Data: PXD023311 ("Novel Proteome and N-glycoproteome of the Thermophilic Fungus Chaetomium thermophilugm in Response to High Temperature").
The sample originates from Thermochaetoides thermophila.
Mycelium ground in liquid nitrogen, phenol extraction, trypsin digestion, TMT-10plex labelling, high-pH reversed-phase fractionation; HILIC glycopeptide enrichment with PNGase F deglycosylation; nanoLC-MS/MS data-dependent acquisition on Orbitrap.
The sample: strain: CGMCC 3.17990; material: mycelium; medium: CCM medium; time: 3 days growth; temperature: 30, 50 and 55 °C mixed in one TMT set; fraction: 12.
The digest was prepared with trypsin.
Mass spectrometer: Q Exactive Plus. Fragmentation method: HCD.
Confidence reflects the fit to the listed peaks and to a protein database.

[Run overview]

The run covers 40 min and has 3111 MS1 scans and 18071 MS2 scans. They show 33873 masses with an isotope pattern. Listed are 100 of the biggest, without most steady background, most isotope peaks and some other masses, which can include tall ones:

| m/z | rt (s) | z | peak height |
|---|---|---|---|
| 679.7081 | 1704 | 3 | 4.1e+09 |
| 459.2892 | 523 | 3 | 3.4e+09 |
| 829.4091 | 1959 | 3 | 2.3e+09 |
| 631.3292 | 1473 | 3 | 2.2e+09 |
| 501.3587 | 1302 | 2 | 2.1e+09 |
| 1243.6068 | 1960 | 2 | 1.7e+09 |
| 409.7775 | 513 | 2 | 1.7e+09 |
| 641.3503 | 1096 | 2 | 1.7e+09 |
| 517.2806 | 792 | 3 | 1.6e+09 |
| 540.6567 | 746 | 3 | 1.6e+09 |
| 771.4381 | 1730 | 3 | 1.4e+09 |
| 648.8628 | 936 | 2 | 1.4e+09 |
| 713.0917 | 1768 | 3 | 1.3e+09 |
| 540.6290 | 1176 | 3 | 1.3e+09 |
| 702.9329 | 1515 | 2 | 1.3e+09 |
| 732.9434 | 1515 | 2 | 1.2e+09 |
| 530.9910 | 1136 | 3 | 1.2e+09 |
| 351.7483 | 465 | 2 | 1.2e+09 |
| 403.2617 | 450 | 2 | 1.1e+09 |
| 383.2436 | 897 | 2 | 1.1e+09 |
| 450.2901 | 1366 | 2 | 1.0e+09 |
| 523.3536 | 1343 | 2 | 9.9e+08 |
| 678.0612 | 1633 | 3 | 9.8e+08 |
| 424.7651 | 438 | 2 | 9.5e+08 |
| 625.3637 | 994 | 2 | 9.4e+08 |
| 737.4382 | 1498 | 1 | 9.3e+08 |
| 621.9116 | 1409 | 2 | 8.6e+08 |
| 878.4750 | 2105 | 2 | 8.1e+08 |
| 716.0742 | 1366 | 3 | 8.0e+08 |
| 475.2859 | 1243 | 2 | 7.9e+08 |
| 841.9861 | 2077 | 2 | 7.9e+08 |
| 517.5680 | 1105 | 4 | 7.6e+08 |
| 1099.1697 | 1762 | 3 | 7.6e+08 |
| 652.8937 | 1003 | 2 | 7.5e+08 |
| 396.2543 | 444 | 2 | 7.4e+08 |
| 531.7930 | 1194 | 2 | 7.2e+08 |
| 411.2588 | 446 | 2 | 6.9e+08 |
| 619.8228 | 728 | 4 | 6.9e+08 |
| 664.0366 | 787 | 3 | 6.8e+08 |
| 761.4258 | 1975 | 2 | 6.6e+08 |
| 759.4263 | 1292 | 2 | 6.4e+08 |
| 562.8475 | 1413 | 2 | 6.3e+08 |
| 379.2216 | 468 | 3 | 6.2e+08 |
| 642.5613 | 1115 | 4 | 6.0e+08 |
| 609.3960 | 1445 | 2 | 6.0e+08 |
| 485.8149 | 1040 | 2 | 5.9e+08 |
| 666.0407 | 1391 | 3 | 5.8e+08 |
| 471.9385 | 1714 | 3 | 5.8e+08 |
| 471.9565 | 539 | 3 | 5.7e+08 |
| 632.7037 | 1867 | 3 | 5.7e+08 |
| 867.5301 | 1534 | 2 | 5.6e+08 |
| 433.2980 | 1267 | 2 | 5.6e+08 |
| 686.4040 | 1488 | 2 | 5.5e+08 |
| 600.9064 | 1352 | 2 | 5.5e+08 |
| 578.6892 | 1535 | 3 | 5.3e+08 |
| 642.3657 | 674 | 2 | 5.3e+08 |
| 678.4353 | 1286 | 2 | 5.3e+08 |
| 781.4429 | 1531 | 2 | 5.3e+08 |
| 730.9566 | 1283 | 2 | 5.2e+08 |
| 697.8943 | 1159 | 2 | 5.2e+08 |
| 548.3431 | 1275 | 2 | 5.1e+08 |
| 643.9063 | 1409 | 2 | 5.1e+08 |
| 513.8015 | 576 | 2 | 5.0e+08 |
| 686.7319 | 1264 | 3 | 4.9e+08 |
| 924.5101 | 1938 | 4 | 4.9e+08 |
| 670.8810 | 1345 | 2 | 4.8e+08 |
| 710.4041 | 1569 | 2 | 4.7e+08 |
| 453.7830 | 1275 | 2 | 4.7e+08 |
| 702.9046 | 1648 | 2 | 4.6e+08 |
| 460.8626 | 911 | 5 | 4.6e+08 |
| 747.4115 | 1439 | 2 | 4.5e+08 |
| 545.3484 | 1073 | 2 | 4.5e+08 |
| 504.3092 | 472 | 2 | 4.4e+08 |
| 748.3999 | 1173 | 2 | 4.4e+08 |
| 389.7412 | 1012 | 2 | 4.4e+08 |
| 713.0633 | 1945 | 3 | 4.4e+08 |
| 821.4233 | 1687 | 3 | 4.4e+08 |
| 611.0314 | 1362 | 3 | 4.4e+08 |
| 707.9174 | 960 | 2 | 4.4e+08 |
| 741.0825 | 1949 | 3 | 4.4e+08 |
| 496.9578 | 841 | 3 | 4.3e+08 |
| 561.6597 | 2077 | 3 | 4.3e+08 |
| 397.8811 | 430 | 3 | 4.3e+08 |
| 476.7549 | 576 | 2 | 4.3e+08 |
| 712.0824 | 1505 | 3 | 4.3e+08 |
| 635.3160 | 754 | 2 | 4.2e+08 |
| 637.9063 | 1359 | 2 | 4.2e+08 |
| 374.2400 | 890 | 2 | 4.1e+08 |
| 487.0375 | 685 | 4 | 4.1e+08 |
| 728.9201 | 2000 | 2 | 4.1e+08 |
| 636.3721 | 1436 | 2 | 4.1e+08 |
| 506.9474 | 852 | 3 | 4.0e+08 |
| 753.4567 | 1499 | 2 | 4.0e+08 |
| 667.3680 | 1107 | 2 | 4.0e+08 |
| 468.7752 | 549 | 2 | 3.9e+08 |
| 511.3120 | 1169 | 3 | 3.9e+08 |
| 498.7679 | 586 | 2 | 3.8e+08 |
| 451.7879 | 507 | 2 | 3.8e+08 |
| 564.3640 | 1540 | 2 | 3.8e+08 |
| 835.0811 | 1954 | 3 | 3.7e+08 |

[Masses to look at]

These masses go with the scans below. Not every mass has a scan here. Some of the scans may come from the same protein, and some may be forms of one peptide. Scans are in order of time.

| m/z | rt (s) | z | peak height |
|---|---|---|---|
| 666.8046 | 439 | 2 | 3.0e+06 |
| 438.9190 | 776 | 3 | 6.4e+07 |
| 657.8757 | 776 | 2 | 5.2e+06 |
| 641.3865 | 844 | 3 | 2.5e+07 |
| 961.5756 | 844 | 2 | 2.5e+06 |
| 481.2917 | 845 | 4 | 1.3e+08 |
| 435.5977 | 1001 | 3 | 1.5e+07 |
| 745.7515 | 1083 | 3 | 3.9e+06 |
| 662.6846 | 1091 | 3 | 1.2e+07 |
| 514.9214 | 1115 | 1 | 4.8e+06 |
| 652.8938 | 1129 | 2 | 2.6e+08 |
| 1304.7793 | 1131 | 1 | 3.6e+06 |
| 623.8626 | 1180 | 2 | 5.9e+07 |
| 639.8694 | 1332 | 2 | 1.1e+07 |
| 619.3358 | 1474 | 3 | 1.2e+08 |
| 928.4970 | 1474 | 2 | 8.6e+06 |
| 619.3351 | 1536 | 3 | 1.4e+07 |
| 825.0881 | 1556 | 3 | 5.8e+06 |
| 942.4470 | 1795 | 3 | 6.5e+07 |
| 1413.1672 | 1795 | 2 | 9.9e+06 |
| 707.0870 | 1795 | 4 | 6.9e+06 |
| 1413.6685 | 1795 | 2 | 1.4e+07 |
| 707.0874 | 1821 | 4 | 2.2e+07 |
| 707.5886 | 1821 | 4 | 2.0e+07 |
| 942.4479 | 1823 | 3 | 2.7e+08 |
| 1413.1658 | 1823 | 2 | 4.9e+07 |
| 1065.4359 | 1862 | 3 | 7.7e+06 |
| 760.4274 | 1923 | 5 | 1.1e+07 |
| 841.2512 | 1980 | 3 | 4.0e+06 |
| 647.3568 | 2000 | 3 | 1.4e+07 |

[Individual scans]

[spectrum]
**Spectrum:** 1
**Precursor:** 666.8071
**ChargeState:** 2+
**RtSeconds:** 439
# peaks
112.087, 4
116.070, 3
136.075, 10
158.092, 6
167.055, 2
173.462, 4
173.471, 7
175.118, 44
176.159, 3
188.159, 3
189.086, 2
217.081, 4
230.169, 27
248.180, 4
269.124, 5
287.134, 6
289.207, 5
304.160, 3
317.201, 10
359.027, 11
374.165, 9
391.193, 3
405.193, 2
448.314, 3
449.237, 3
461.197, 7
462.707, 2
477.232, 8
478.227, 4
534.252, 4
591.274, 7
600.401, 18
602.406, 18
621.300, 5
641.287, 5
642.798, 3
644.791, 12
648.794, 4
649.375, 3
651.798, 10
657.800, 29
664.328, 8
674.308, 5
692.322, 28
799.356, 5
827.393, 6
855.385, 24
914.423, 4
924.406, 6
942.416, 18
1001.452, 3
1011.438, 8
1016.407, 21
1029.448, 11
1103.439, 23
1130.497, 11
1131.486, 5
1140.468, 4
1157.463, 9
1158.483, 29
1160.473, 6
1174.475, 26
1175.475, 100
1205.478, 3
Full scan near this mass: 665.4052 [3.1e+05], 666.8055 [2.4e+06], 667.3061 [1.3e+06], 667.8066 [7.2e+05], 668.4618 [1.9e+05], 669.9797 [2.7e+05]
Assigned peaks: imm(R-NH3) 112.087 | imm(Y) 136.075 | y1-NH3 158.092 | y1 175.118 | int SE-CO 189.086 | int SE 217.081 | cleaved tag 230.169 | y2-NH3 287.134 | a1 289.207 | y2 304.160 | b1 317.201 | y3-NH3 374.165 | y3 391.193 | a2 449.237 | y4-NH3 461.197 | b2 477.232 | y4 478.227 | b3 534.252 | b4 591.274 | y5 641.287 | precursor-H2O++ 657.800 | a5 664.328 | b5-H2O 674.308 | b5 692.322 | y7 799.356 | a6 827.393 | b6 855.385 | a7 914.423 | b7-H2O 924.406 | b7 942.416 | a8 1001.452 | b8-H2O 1011.438 | y9 1016.407 | b8 1029.448 | a9 1130.497 | b9 1158.483
Match: (tmt)-SC(cam)GGTYSSER
Probability: 0.99

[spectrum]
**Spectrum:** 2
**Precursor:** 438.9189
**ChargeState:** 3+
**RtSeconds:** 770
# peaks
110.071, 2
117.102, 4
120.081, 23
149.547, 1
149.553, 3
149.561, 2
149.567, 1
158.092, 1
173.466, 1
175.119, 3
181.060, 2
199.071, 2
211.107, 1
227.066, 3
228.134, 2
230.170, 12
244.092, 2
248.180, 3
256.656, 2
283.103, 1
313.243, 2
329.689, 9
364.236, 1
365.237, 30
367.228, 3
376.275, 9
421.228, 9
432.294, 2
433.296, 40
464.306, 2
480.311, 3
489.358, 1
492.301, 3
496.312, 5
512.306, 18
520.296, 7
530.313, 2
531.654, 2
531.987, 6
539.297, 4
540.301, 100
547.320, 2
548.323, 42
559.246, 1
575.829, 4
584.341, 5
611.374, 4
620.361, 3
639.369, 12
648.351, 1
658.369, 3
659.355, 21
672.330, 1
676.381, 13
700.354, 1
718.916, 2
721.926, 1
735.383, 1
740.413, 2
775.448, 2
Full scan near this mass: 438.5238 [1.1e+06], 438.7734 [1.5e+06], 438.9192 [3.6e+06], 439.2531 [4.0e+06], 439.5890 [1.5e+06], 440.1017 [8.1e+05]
Assigned peaks: imm(F) 120.081 | int VQ 228.134 | cleaved tag 230.170 | int QD 244.092 | y4-H2O++ 329.689 | y1 376.275 | y2 433.296 | a2 512.306 | y3-H2O 530.313 | b2 540.301 | y3 548.323 | a3 611.374 | b3 639.369 | y4-H2O 658.369 | y4-NH3 659.355 | y4 676.381 | y5 775.448
Match: (tmt)-FYVQDGK(tmt)
Probability: 0.99

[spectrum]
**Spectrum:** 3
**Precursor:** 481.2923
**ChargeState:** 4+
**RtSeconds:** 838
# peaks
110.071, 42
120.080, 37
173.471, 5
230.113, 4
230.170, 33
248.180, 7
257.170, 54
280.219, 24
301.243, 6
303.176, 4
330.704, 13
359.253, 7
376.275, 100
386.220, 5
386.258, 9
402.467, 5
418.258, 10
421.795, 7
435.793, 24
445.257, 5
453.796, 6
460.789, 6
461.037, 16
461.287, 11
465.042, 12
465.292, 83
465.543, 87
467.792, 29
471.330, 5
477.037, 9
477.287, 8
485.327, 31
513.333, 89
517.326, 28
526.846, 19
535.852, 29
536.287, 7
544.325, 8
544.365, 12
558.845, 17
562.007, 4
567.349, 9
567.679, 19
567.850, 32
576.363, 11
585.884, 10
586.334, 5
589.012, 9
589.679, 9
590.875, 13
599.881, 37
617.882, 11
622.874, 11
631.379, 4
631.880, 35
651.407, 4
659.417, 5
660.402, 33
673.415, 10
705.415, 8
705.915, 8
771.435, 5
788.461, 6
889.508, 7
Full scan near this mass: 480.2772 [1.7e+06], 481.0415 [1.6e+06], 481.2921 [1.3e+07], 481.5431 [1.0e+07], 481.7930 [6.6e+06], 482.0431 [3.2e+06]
Assigned peaks: imm(H) 110.071 | imm(F) 120.080 | int TQ 230.113 | cleaved tag 230.170 | y2++ 257.170 | y3++ 330.704 | y1 376.275 | y4-NH3++ 386.220 | b3++ 418.258 | y5++ 445.257 | precursor-CH4SO++++ 465.292 | precursor-CH4SO++++ iso1 465.543 | b4++ 467.792 | precursor-NH3++++ 477.037 | precursor-NH3++++ iso1 477.287 | y2 513.333 | b5++ 517.326 | y7++ 544.325 | b6-H2O++ 558.845 | b6++ 567.850 | y8-NH3++ 586.334 | b7-H2O++ 622.874 | b7++ 631.880 | y3 660.402 | b8++ 705.415 | b8++ iso1 705.915 | y4-NH3 771.435 | y4 788.461 | y5 889.508
Match: (tmt)-K(tmt)M(ox)TVVTQFHK(tmt)
Probability: 0.99

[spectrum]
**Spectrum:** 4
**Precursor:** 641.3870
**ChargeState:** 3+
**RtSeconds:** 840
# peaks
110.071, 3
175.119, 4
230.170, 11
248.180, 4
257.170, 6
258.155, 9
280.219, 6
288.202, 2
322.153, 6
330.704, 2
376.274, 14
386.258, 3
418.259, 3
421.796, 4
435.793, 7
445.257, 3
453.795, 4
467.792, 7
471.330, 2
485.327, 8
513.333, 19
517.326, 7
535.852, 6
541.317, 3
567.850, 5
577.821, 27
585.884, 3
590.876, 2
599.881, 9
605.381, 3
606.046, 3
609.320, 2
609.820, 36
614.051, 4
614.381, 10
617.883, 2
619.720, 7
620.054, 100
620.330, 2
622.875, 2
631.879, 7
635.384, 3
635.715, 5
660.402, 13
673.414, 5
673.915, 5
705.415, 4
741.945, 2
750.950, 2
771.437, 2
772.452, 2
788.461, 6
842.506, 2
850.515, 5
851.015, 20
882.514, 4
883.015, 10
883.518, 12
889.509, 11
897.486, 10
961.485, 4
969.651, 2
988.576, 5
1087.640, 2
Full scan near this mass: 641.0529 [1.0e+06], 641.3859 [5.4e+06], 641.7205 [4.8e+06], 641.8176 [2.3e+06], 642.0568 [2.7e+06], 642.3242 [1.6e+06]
The same neutral mass as scan 3, in a different charge state and at about the same time. Shared peaks include that scan's y1, y2, y2++, y3, y3++, y4, y5 and y5++.
Assigned peaks: imm(H) 110.071 | cleaved tag 230.170 | y2++ 257.170 | y3++ 330.704 | y1 376.274 | b3++ 418.259 | y5++ 445.257 | b4++ 467.792 | y2 513.333 | b5++ 517.326 | b6++ 567.850 | precursor-CH4SO+++ 620.054 | b7-H2O++ 622.875 | b7++ 631.879 | precursor-H2O+++ 635.384 | precursor-NH3+++ 635.715 | y3 660.402 | b8++ 705.415 | y4-NH3 771.437 | y4 788.461 | y5 889.509 | b5-CH4SO 969.651 | y6 988.576 | y7 1087.640
Match: (tmt)-K(tmt)M(ox)TVVTQFHK(tmt)
Probability: 0.99

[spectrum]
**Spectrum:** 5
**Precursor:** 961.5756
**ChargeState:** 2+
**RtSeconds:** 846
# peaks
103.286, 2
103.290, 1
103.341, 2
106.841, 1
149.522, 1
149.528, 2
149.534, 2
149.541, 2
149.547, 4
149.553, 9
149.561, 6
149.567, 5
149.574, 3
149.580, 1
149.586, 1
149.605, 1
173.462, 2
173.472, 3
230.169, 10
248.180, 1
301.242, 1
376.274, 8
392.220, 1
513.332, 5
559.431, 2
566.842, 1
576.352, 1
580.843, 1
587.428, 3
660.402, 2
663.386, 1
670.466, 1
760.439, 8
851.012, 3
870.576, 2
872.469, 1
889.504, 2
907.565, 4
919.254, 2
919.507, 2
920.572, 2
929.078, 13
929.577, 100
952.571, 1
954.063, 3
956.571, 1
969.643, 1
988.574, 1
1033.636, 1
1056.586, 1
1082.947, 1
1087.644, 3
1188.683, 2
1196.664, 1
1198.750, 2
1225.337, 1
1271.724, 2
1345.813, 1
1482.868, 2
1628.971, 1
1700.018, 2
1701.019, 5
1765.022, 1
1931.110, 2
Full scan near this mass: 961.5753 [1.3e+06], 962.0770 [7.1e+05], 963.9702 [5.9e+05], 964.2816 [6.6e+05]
The same neutral mass as scan 4, in a different charge state and at about the same time. The peaks in common include scan 4's y1, y2, y3, y5, y6 and y7.
Assigned peaks: cleaved tag 230.169 | y1 376.274 | y2 513.332 | a1 559.431 | b1 587.428 | y3 660.402 | b2-CH4SO 670.466 | b4-CH4SO 870.576 | y5-NH3 872.469 | y5 889.504 | precursor-CH4SO++ 929.577 | precursor-H2O++ 952.571 | b5-CH4SO 969.643 | y6 988.574 | b5 1033.636 | y7 1087.644 | y8 1188.683 | b7-CH4SO 1198.750 | y9-CH4SO 1271.724 | b8-CH4SO 1345.813 | b9-CH4SO 1482.868
Match: (tmt)-K(tmt)M(ox)TVVTQFHK(tmt)
Probability: 0.90

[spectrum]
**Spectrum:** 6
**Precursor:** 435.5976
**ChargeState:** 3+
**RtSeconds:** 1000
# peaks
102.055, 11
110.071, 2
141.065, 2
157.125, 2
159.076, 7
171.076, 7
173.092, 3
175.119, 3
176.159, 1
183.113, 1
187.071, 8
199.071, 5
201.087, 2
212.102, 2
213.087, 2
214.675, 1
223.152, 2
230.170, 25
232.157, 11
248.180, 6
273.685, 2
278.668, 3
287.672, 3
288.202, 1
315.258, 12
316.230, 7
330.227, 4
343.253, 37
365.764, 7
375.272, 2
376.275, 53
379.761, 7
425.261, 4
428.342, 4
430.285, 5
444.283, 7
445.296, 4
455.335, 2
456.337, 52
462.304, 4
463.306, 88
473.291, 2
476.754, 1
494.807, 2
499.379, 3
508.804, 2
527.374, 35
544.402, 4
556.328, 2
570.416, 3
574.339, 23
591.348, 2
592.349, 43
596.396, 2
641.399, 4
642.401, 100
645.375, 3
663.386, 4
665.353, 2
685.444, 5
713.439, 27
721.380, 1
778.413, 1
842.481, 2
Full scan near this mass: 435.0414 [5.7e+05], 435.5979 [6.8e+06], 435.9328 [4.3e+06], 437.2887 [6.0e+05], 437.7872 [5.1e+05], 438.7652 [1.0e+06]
Assigned peaks: imm(E) 102.055 | int AN(deam)-CO 159.076 | int AE-CO 173.092 | int AN(deam) 187.071 | int AE 201.087 | y2-H2O++ 223.152 | cleaved tag 230.170 | y2++ 232.157 | y3-H2O++ 287.672 | a1 315.258 | b1 343.253 | y1 376.275 | a2 428.342 | y2-H2O 445.296 | b2 456.337 | y2 463.306 | a3 499.379 | b3 527.374 | y3-H2O 574.339 | y3 592.349 | b4 642.401 | y4-H2O 645.375 | y4 663.386 | a5 685.444 | b5 713.439 | y5 778.413 | b6 842.481
Match: (tmt)-IIAN(deam)AESK(tmt)
Probability: 0.99

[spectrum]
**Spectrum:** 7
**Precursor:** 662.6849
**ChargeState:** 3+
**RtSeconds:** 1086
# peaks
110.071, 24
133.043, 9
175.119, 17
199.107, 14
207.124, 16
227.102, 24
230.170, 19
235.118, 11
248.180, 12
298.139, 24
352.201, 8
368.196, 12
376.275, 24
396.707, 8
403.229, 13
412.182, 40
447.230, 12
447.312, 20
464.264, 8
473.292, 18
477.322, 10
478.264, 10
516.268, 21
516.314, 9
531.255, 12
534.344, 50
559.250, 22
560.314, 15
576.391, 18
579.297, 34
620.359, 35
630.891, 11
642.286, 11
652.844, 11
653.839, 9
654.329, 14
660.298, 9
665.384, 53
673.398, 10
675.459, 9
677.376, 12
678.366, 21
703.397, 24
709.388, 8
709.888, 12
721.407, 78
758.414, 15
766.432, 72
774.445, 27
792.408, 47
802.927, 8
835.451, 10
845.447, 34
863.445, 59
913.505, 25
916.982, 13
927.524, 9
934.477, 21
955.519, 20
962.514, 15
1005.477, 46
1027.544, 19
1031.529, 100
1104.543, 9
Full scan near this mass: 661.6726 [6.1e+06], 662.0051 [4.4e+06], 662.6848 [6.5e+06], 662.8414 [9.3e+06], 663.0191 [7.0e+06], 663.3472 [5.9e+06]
Assigned peaks: imm(H) 110.071 | imm(C(cam)) 133.043 | y1 175.119 | cleaved tag 230.170 | y4 447.230 | b3 473.292 | b7++ 478.264 | y9++ 516.268 | y5 560.314 | b4 620.359 | y6 673.398 | b5-H2O 703.397 | b5 721.407 | y7 774.445 | a7 927.524 | y8 934.477 | b7 955.519 | y9 1031.529
Match: (tmt)-ATAFTPHPC(cam)TIIGQSR
Probability: 0.99

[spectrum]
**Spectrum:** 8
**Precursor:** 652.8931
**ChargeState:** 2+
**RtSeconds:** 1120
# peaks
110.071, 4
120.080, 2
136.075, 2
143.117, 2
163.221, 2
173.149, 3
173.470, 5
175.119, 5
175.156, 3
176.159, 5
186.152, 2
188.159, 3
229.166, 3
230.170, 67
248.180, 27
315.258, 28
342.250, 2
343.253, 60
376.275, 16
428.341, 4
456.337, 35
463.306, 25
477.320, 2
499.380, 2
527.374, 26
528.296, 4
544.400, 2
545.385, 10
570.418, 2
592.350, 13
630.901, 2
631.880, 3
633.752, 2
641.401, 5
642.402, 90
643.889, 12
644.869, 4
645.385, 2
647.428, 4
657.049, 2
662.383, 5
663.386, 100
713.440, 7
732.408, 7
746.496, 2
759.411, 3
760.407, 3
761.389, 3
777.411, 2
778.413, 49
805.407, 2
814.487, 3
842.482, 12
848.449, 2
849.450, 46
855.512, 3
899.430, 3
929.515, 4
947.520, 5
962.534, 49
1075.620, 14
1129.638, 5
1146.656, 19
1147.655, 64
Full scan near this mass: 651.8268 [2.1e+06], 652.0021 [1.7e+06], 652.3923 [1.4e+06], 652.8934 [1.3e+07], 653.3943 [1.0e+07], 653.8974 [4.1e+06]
Same neutral mass as scan 6, at another charge, but 2 min later. The peaks in common include that scan's b4, b5, b6, y1, y2, y3, y4 and y5.
Assigned peaks: cleaved tag 230.170 | a1 315.258 | b1 343.253 | y1 376.275 | a2 428.341 | b2 456.337 | y2 463.306 | a3 499.380 | b3 527.374 | y3 592.350 | b4 642.402 | precursor-H2O++ 643.889 | y4 663.386 | b5 713.440 | y5-H2O 760.407 | y5-NH3 761.389 | y5 778.413 | a6 814.487 | b6 842.482 | y6 849.450 | b7 929.515 | y7 962.534
Match: (tmt)-IIAN(deam)AESK(tmt)
Probability: 0.99

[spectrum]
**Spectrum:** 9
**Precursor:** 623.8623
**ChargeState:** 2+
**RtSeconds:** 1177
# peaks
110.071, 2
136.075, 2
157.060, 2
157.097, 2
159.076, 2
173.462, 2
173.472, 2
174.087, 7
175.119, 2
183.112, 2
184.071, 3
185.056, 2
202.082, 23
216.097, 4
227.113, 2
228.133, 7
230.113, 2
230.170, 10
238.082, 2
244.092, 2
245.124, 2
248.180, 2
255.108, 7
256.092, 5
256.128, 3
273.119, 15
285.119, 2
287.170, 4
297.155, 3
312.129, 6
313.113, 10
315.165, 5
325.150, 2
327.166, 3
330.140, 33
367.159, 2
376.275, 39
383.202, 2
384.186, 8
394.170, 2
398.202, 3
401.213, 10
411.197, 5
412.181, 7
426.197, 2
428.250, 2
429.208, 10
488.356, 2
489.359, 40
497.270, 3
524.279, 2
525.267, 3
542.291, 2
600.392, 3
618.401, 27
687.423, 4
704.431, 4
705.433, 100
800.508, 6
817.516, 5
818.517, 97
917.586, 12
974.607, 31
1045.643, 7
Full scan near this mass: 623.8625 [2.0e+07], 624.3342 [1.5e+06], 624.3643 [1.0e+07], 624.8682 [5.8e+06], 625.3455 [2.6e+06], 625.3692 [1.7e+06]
Assigned peaks: int GV 157.097 | int SA 159.076 | a2 174.087 | b2-H2O 184.071 | b2-NH3 185.056 | b2 202.082 | int SAG 216.097 | int AGV 228.133 | cleaved tag 230.170 | a3 245.124 | b3-H2O 255.108 | b3-NH3 256.092 | b3 273.119 | b4-H2O 312.129 | b4-NH3 313.113 | int SAGV 315.165 | b4 330.140 | y1 376.275 | a5 401.213 | b5-H2O 411.197 | b5-NH3 412.181 | b5 429.208 | y2 489.359 | b6-H2O 524.279 | b6-NH3 525.267 | b6 542.291 | y3-H2O 600.392 | y3 618.401 | y4-H2O 687.423 | y4 705.433 | y5-H2O 800.508 | y5 818.517 | y6 917.586 | y7 974.607 | y8 1045.643
Match: NSAGVLSEIK(tmt)
Probability: 0.99

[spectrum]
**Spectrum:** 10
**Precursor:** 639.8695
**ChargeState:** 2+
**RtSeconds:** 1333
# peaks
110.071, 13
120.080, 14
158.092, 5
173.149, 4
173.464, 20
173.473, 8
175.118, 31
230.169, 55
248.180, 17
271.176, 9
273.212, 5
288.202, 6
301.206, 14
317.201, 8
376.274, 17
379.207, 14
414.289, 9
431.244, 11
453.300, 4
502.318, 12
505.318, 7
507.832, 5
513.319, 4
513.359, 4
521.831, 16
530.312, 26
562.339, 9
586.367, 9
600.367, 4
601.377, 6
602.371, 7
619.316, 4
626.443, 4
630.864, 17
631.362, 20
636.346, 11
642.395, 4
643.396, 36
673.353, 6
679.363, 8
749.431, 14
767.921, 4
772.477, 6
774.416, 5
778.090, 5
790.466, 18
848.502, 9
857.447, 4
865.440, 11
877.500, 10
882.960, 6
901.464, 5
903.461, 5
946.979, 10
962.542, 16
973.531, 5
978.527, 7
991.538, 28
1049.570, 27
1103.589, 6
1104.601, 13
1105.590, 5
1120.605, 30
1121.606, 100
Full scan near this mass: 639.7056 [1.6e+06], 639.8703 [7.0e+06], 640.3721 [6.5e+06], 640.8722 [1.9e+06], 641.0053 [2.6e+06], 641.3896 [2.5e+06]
Assigned peaks: imm(F) 120.080 | y1-NH3 158.092 | y1 175.118 | cleaved tag 230.169 | y2-NH3 271.176 | y2 288.202 | b1 317.201 | b2 431.244 | a3 502.318 | b3 530.312 | y5-NH3 619.316 | precursor-H2O++ 630.864 | precursor-NH3++ 631.362 | y5 636.346 | b4 643.396 | y6 749.431 | b5 790.466 | y7 848.502 | b6 877.500 | y8 962.542 | b7-H2O 973.531 | b7 991.538
Match: (tmt)-SNVIFSNIR
Probability: 0.99

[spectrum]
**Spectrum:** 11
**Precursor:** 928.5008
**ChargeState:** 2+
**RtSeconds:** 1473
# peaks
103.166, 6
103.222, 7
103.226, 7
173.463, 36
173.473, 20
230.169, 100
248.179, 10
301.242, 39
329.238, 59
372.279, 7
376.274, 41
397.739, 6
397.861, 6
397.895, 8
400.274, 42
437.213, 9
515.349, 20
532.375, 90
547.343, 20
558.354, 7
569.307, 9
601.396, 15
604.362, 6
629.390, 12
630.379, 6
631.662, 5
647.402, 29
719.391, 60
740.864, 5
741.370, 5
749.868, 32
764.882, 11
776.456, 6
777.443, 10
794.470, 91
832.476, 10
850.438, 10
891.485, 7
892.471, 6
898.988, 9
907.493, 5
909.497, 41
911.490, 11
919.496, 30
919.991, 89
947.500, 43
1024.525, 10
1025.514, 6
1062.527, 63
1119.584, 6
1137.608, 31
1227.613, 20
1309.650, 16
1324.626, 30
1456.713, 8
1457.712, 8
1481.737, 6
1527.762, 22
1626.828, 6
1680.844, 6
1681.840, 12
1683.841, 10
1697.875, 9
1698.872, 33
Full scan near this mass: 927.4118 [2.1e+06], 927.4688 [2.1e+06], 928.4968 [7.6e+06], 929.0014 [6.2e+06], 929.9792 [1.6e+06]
Assigned peaks: cleaved tag 230.169 | a1 301.242 | b1 329.238 | a2 372.279 | y1 376.274 | b2 400.274 | y2-NH3 515.349 | y2 532.375 | b3 547.343 | y7++ 569.307 | b4 604.362 | y3-H2O 629.390 | y3-NH3 630.379 | y3 647.402 | b5 719.391 | b11++ 740.864 | b11++ iso1 741.370 | y4-H2O 776.456 | y4-NH3 777.443 | y4 794.470 | b6 832.476 | y5-H2O 891.485 | y5-NH3 892.471 | y5 909.497 | precursor-H2O++ 919.496 | precursor-NH3++ 919.991 | b7 947.500 | y6 1024.525 | b8 1062.527 | y7 1137.608 | y9 1309.650 | b10 1324.626 | y10 1456.713 | y10 iso1 1457.712 | y11 1527.762
Match: (tmt)-VAFGDIDDFN(deam)RK(tmt)
Probability: 0.99

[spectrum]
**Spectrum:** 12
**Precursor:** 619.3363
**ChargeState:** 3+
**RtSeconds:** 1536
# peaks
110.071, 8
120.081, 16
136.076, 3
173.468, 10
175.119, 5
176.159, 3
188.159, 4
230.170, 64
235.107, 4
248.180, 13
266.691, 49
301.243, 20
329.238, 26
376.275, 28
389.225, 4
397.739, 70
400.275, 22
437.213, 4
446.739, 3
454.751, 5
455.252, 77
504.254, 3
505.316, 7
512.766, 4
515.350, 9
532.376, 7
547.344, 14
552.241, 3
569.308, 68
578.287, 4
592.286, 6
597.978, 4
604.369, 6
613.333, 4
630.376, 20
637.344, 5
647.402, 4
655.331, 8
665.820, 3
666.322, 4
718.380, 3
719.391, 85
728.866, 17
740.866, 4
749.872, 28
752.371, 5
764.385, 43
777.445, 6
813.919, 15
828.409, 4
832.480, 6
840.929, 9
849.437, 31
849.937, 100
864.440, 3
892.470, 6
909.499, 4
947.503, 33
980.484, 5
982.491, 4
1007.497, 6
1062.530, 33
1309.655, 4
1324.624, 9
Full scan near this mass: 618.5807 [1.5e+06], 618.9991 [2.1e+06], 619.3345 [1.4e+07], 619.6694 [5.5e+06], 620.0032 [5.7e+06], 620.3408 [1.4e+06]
The same neutral mass as scan 11, at another charge. Recurring here: scan 11's b10, b11++, y1, y2, y3, y5, y7++ and y9.
Assigned peaks: imm(F) 120.081 | cleaved tag 230.170 | y2++ 266.691 | a1 301.243 | b1 329.238 | y1 376.275 | y4-NH3++ 389.225 | y4++ 397.739 | b2 400.275 | y5-NH3++ 446.739 | y5++ 455.252 | y6-NH3++ 504.254 | y6++ 512.766 | y2-NH3 515.350 | y2 532.376 | b3 547.344 | y7++ 569.308 | b4 604.369 | precursor-H2O+++ 613.333 | y3-NH3 630.376 | y3 647.402 | y9++ 655.331 | b5 719.391 | y10++ 728.866 | b11++ 740.866 | y11++ 764.385 | y4-NH3 777.445 | b6 832.480 | y5-NH3 892.470 | y5 909.499 | b7 947.503 | y6-NH3 1007.497 | b8 1062.530 | y9 1309.655 | b10 1324.624
Match: (tmt)-VAFGDIDDFN(deam)RK(tmt)
Probability: 0.99

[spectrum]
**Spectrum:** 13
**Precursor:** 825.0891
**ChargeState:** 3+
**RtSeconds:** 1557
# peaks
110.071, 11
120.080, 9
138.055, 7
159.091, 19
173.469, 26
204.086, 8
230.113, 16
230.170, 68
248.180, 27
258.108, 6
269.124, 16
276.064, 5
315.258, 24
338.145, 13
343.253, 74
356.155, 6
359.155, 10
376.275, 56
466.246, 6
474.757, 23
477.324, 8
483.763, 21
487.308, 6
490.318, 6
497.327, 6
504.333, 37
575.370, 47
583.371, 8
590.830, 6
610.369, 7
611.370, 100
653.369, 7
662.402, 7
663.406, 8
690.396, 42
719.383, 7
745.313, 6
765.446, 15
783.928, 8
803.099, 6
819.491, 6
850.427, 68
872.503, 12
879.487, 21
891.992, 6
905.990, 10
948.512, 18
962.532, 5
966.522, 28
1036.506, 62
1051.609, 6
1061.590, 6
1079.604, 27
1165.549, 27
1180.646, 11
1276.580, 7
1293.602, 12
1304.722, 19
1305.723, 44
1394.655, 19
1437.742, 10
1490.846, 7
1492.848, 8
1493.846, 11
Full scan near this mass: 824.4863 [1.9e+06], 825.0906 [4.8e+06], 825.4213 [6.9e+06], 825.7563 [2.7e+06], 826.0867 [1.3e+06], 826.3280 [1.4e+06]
Assigned peaks: imm(W) 159.091 | int TQ 230.113 | cleaved tag 230.170 | int QE 258.108 | int PGN 269.124 | int C(cam)D 276.064 | a1 315.258 | b1 343.253 | int PGNS 356.155 | int TQE 359.155 | y1 376.275 | y2-NH3 487.308 | b3 497.327 | y2 504.333 | y3 575.370 | a4 583.371 | b4 611.370 | y4 690.396 | b6 765.446 | y5 850.427 | b7 879.487 | b8-H2O 948.512 | b8 966.522 | y6 1036.506 | a9 1051.609 | b9-H2O 1061.590 | b9 1079.604 | y7 1165.549 | b10 1180.646 | y8-NH3 1276.580 | y8 1293.602 | y9 1394.655 | b12 1437.742
Match: (tmt)-IPGNPGNSITQEWC(cam)DAQK(tmt)
Probability: 0.99

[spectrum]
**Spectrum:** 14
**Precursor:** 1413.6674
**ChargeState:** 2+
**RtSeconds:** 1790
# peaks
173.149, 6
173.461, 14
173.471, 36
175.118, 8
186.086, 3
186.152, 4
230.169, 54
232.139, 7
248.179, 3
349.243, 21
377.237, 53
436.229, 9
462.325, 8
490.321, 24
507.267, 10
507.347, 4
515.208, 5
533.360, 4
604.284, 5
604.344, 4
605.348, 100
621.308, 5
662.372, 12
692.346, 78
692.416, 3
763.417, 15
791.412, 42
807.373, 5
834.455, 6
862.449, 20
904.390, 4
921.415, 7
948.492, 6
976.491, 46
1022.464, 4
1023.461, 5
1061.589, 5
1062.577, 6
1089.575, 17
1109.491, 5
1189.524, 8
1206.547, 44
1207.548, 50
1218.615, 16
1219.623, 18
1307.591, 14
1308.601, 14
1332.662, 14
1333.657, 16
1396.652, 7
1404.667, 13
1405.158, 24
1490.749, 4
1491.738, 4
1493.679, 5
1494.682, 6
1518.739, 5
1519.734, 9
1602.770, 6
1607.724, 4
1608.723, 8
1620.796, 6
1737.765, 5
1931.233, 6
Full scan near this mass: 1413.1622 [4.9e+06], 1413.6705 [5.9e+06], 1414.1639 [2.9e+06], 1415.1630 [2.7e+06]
Assigned peaks: y1 175.118 | int AN 186.086 | cleaved tag 230.169 | y2 232.139 | a1 349.243 | b1 377.237 | y4 436.229 | a2 462.325 | b2 490.321 | y5 507.267 | int PSTND 515.208 | y6-NH3 604.284 | b3 605.348 | y6 621.308 | b4 662.372 | y7 692.346 | a5 763.417 | b5 791.412 | y8 807.373 | a6 834.455 | b6 862.449 | y9-NH3 904.390 | y9 921.415 | a7 948.492 | b7 976.491 | y10 1022.464 | y10 iso1 1023.461 | b8 1089.575 | y11 1109.491 | y12-NH3 1189.524 | y12 1206.547 | y12 iso1 1207.548 | b9 1218.615 | b9 iso1 1219.623 | y13 1307.591 | y13 iso1 1308.601 | b10 1332.662 | b10 iso1 1333.657 | a11 1490.749 | y14 1493.679 | y14 iso1 1494.682 | b11 1518.739 | b11 iso1 1519.734 | b12-NH3 1602.770 | y15 1607.724 | y15 iso1 1608.723
Match: (tmt)-FIN(deam)GEANIENWTPSTNDANAGFGR picked at isotope +1
Probability: 0.90

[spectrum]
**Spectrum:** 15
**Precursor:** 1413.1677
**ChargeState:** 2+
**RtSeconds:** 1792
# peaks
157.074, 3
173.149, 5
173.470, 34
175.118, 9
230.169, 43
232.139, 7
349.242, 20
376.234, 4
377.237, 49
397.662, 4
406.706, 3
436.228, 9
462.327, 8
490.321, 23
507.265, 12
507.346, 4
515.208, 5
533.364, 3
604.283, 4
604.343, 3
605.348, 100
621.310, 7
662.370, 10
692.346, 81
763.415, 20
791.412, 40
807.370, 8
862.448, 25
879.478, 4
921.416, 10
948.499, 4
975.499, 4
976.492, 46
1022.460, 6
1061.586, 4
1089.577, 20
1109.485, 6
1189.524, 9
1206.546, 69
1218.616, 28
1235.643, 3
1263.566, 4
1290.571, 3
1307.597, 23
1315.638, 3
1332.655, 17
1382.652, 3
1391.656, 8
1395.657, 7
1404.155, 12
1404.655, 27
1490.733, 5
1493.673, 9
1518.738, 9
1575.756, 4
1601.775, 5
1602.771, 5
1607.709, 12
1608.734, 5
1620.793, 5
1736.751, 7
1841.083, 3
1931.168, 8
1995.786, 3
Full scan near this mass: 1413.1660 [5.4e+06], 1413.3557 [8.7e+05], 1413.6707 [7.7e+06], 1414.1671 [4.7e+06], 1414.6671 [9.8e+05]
Assigned peaks: y1 175.118 | cleaved tag 230.169 | y2 232.139 | a1 349.242 | b1 377.237 | y4 436.228 | a2 462.327 | b2 490.321 | y5 507.265 | int PSTND 515.208 | y6-NH3 604.283 | b3 605.348 | y6 621.310 | b4 662.370 | y7 692.346 | a5 763.415 | b5 791.412 | y8 807.370 | b6 862.448 | y9 921.416 | a7 948.499 | b7 976.492 | y10 1022.460 | a8 1061.586 | b8 1089.577 | y11 1109.485 | y12-NH3 1189.524 | y12 1206.546 | b9 1218.616 | y13-NH3 1290.571 | y13 1307.597 | b10-NH3 1315.638 | b10 1332.655 | precursor-H2O++ 1404.155 | precursor-NH3++ 1404.655 | a11 1490.733 | y14 1493.673 | b11 1518.738 | b12-H2O 1601.775 | b12-NH3 1602.771 | y15 1607.709 | y16 1736.751
Match: (tmt)-FIN(deam)GEANIENWTPSTNDANAGFGR
Probability: 0.99

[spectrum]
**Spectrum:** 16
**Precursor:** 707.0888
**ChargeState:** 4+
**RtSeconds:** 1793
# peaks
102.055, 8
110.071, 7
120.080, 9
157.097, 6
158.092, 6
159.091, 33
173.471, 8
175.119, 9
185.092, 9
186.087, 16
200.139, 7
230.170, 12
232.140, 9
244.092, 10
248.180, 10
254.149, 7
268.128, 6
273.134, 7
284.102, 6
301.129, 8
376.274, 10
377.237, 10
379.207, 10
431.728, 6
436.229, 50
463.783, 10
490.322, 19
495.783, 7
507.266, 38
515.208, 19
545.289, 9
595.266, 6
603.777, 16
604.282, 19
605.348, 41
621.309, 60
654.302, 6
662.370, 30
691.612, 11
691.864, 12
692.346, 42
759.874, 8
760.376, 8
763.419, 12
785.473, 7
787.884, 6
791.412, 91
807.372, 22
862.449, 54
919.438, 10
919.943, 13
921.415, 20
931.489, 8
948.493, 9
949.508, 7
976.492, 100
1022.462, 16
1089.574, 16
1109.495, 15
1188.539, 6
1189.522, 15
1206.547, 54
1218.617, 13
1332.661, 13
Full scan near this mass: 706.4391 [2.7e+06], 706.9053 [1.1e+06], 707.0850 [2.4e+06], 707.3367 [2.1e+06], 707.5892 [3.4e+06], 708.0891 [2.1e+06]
Same neutral mass as scan 15, in a different charge state and at about the same time. Recurring here: that scan's y5, y6, y7, y8, y9, y10, y11 and y12.
Assigned peaks: imm(E) 102.055 | imm(F) 120.080 | int PS-CO 157.097 | y1-NH3 158.092 | imm(W) 159.091 | y1 175.119 | int PS 185.092 | int AN 186.087 | cleaved tag 230.170 | y2 232.140 | int EN 244.092 | int NW-CO 273.134 | int NW 301.129 | b1 377.237 | y3 379.207 | y4 436.229 | b2 490.322 | y5 507.266 | int PSTND 515.208 | y12-NH3++ 595.266 | y12++ 603.777 | y6-NH3 604.282 | b3 605.348 | y6 621.309 | y13++ 654.302 | b4 662.370 | y7 692.346 | a5 763.419 | b5 791.412 | y8 807.372 | b6 862.449 | y9 921.415 | a7 948.493 | b7 976.492 | y10 1022.462 | b8 1089.574 | y11 1109.495 | y12-H2O 1188.539 | y12-NH3 1189.522 | y12 1206.547 | b9 1218.617 | b10 1332.661
Match: (tmt)-FIN(deam)GEANIENWTPSTNDANAGFGR
Probability: 0.99

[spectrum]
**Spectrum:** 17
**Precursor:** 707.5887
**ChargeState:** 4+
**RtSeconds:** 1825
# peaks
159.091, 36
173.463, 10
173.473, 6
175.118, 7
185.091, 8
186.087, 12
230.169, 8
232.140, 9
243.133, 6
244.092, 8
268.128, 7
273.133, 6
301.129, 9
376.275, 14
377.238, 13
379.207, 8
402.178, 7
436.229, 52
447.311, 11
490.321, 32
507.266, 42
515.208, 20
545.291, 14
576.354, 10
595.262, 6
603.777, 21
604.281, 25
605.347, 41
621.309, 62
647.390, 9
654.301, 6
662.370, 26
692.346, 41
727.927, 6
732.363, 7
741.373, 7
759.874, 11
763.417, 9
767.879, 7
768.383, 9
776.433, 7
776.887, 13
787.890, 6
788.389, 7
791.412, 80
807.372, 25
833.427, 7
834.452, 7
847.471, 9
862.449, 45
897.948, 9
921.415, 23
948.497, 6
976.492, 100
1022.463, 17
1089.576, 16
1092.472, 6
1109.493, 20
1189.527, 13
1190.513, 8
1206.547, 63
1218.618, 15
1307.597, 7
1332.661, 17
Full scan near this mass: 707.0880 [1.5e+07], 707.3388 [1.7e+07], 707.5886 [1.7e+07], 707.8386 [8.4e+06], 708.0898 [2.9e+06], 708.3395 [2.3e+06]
Assigned peaks: imm(W) 159.091 | y1 175.118 | int PS 185.091 | int AN 186.087 | cleaved tag 230.169 | y2 232.140 | int IE 243.133 | int EN 244.092 | int NW-CO 273.133 | int NW 301.129 | b1 377.238 | y3 379.207 | int NWT 402.178 | y4 436.229 | b2 490.321 | y5 507.266 | int PSTND 515.208 | y12-NH3++ 595.262 | y12++ 603.777 | y6-NH3 604.281 | b3 605.347 | y6 621.309 | y13++ 654.301 | b4 662.370 | y7 692.346 | a5 763.417 | b5 791.412 | y8 807.372 | a6 834.452 | b6 862.449 | y9 921.415 | a7 948.497 | b7 976.492 | y10 1022.463 | b8 1089.576 | y11-NH3 1092.472 | y11 1109.493 | y12-NH3 1189.527 | y12 1206.547 | b9 1218.618 | y13 1307.597 | b10 1332.661
Match: (tmt)-FIN(deam)GEANIENWTPSTNDANAGFGR picked at isotope +2
Probability: 0.90

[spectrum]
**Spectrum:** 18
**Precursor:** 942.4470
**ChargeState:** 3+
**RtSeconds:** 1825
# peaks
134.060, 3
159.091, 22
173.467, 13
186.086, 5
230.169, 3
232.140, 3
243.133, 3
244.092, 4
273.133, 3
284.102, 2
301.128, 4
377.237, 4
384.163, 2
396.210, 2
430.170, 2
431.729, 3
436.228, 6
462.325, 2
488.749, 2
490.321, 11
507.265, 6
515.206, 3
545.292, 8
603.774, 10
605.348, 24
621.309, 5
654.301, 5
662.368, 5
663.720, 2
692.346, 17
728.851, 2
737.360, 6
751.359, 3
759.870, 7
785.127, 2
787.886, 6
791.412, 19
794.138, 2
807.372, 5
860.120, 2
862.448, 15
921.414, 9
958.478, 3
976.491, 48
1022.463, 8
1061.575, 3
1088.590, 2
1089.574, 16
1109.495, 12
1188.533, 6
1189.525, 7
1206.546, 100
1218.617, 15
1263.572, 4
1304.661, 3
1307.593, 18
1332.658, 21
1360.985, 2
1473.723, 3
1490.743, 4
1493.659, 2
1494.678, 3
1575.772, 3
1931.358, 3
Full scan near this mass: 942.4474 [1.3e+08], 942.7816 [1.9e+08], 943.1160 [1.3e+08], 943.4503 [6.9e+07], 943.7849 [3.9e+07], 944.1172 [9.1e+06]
The same neutral mass as scan 15, at another charge. Shared peaks include scan 15's y7, y8, y9, y10, y11, y12, y13 and y14.
Assigned peaks: imm(W) 159.091 | int AN 186.086 | cleaved tag 230.169 | y2 232.140 | int IE 243.133 | int EN 244.092 | int NW-CO 273.133 | int NW 301.128 | b1 377.237 | int ENW 430.170 | y4 436.228 | a2 462.325 | b2 490.321 | y5 507.265 | int PSTND 515.206 | y12++ 603.774 | b3 605.348 | y6 621.309 | y13++ 654.301 | b4 662.368 | y7 692.346 | b5 791.412 | y8 807.372 | b6 862.448 | y9 921.414 | b7-H2O 958.478 | b7 976.491 | y10 1022.463 | a8 1061.575 | b8 1089.574 | y11 1109.495 | y12-H2O 1188.533 | y12-NH3 1189.525 | y12 1206.546 | b9 1218.617 | a10 1304.661 | y13 1307.593 | b10 1332.658 | y14 1493.659
Match: (tmt)-FIN(deam)GEANIENWTPSTNDANAGFGR
Probability: 0.99

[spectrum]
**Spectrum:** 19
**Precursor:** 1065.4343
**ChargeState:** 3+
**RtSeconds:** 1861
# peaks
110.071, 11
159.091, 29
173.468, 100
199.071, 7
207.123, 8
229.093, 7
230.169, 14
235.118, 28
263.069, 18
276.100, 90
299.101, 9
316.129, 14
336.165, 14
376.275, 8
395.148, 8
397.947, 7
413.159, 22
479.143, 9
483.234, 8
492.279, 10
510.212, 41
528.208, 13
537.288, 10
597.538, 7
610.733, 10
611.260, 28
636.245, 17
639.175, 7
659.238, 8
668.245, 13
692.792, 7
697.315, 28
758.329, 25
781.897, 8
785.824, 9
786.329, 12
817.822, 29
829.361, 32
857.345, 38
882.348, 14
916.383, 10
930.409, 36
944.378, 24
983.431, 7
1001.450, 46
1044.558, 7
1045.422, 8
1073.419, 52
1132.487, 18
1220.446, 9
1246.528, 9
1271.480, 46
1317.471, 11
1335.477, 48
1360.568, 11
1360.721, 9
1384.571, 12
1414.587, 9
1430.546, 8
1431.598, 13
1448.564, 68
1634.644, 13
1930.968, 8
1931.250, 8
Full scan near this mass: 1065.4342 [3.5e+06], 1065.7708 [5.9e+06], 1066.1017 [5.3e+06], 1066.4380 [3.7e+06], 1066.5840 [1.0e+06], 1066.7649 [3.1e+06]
Assigned peaks: imm(H) 110.071 | imm(W) 159.091 | int PH-CO 207.123 | int NN 229.093 | cleaved tag 230.169 | int PH 235.118 | int M(ox)D 263.069 | y2 276.100 | int WE 316.129 | int TPH 336.165 | y3-H2O 395.148 | y3 413.159 | int SEM(ox)D 479.143 | int FTPH 483.234 | y4 510.212 | b3 537.288 | y5 611.260 | b4 697.315 | y6 758.329 | y7 829.361 | b5 857.345 | a6 916.383 | y8 930.409 | b6 944.378 | y9-H2O 983.431 | y9 1001.450 | a7 1045.422 | b7 1073.419 | y10 1132.487 | b8 1220.446 | y11 1246.528 | b9-CH4SO 1271.480 | b9-H2O 1317.471 | b9 1335.477 | y12 1360.568 | b10-CH4SO 1384.571 | y13-NH3 1414.587 | b10-H2O 1430.546 | y13 1431.598 | b10 1448.564 | b11 1634.644
Match: (tmt)-YGSC(cam)C(cam)SEM(ox)DIWEANNMATAFTPHPC(cam)
Probability: 0.99

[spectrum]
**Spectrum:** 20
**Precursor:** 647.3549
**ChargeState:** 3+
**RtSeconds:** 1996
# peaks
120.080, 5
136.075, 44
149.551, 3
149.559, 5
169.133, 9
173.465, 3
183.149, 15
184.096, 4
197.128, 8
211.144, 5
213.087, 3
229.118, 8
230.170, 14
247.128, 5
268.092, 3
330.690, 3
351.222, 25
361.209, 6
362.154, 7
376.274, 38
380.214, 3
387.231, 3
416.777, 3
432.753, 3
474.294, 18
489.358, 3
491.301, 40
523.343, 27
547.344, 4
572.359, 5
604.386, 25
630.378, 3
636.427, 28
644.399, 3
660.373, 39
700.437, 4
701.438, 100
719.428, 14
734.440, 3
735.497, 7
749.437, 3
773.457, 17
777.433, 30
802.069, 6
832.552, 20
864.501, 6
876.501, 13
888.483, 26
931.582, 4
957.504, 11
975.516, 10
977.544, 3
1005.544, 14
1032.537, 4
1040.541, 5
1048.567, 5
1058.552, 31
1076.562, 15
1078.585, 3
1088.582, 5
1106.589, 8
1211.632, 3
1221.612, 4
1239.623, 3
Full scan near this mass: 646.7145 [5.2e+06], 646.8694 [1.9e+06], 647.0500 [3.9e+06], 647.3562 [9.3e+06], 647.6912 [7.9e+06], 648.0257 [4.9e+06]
Assigned peaks: imm(Y) 136.075 | int PI-CO 183.149 | int PI 211.144 | int LD 229.118 | cleaved tag 230.170 | y4++ 351.222 | b1 361.209 | y1 376.274 | y5++ 432.753 | b2 474.294 | y2 491.301 | y3 604.386 | b3 660.373 | y4 701.438 | b4 773.457 | y5 864.501 | b5 888.483 | b6-H2O 957.504 | b6 975.516 | a7 1048.567 | b7-H2O 1058.552 | b7 1076.562 | a8 1211.632 | b8-H2O 1221.612 | b8 1239.623
Match: (tmt)-MLWLDSTYPIDK(tmt)
Probability: 0.99

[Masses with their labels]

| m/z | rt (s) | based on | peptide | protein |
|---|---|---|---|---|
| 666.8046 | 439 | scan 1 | (tmt)-SC(cam)GGTYSSER | Glucanase (G0S477) |
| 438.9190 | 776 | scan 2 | (tmt)-FYVQDGK(tmt) | Glucanase (G0S477) |
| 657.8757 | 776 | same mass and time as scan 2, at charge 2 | (tmt)-FYVQDGK(tmt) | Glucanase (G0S477) |
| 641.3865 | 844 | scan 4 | (tmt)-K(tmt)M(ox)TVVTQFHK(tmt) | Glucanase (G0S477) |
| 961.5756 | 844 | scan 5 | (tmt)-K(tmt)M(ox)TVVTQFHK(tmt) | Glucanase (G0S477) |
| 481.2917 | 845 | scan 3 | (tmt)-K(tmt)M(ox)TVVTQFHK(tmt) | Glucanase (G0S477) |
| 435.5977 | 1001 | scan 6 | (tmt)-IIAN(deam)AESK(tmt) | Glucanase (G0S477) |
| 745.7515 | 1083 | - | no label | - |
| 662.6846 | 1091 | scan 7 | (tmt)-ATAFTPHPC(cam)TIIGQSR | Glucanase (G0S477) |
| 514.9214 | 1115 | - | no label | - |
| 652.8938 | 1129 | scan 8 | (tmt)-IIAN(deam)AESK(tmt) | Glucanase (G0S477) |
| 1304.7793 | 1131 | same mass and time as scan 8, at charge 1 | (tmt)-IIAN(deam)AESK(tmt) | Glucanase (G0S477) |
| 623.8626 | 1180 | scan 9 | NSAGVLSEIK(tmt) | Glucanase (G0S477) |
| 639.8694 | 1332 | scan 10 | (tmt)-SNVIFSNIR | Glucanase (G0S477) |
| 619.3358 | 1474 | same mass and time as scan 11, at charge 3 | (tmt)-VAFGDIDDFN(deam)RK(tmt) | Glucanase (G0S477) |
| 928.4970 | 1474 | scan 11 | (tmt)-VAFGDIDDFN(deam)RK(tmt) | Glucanase (G0S477) |
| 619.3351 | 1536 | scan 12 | (tmt)-VAFGDIDDFN(deam)RK(tmt) | Glucanase (G0S477) |
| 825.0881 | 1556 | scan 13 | (tmt)-IPGNPGNSITQEWC(cam)DAQK(tmt) | Glucanase (G0S477) |
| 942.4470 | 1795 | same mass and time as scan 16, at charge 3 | (tmt)-FIN(deam)GEANIENWTPSTNDANAGFGR | Glucanase (G0S477) |
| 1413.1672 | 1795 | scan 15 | (tmt)-FIN(deam)GEANIENWTPSTNDANAGFGR | Glucanase (G0S477) |
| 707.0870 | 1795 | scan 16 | (tmt)-FIN(deam)GEANIENWTPSTNDANAGFGR | Glucanase (G0S477) |
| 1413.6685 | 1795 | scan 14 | (tmt)-FIN(deam)GEANIENWTPSTNDANAGFGR picked at isotope +1 | Glucanase (G0S477) |
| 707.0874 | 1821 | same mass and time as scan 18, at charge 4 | (tmt)-FIN(deam)GEANIENWTPSTNDANAGFGR | Glucanase (G0S477) |
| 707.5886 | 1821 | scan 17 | (tmt)-FIN(deam)GEANIENWTPSTNDANAGFGR picked at isotope +2 | Glucanase (G0S477) |
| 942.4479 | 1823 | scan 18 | (tmt)-FIN(deam)GEANIENWTPSTNDANAGFGR | Glucanase (G0S477) |
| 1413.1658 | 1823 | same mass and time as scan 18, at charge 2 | (tmt)-FIN(deam)GEANIENWTPSTNDANAGFGR | Glucanase (G0S477) |
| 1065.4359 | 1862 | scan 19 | (tmt)-YGSC(cam)C(cam)SEM(ox)DIWEANNMATAFTPHPC(cam) | Glucanase (G0S477) |
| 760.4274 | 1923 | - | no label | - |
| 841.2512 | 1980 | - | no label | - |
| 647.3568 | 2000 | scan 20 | (tmt)-MLWLDSTYPIDK(tmt) | Glucanase (G0S477) |

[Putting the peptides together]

- Scans 1, 2, 3, 4, 5, 6, 7, 8, 9, 10, 11, 12, 13, 14, 15, 16, 17, 18, 19 and 20: 12 peptides of Glucanase (CTHT_0031000, G0S477, Chaetomium thermophilum). These scans cover residues 201-256, 261-270, 304-323, 325-369, 397-408 and 436-444 of its 530 residues.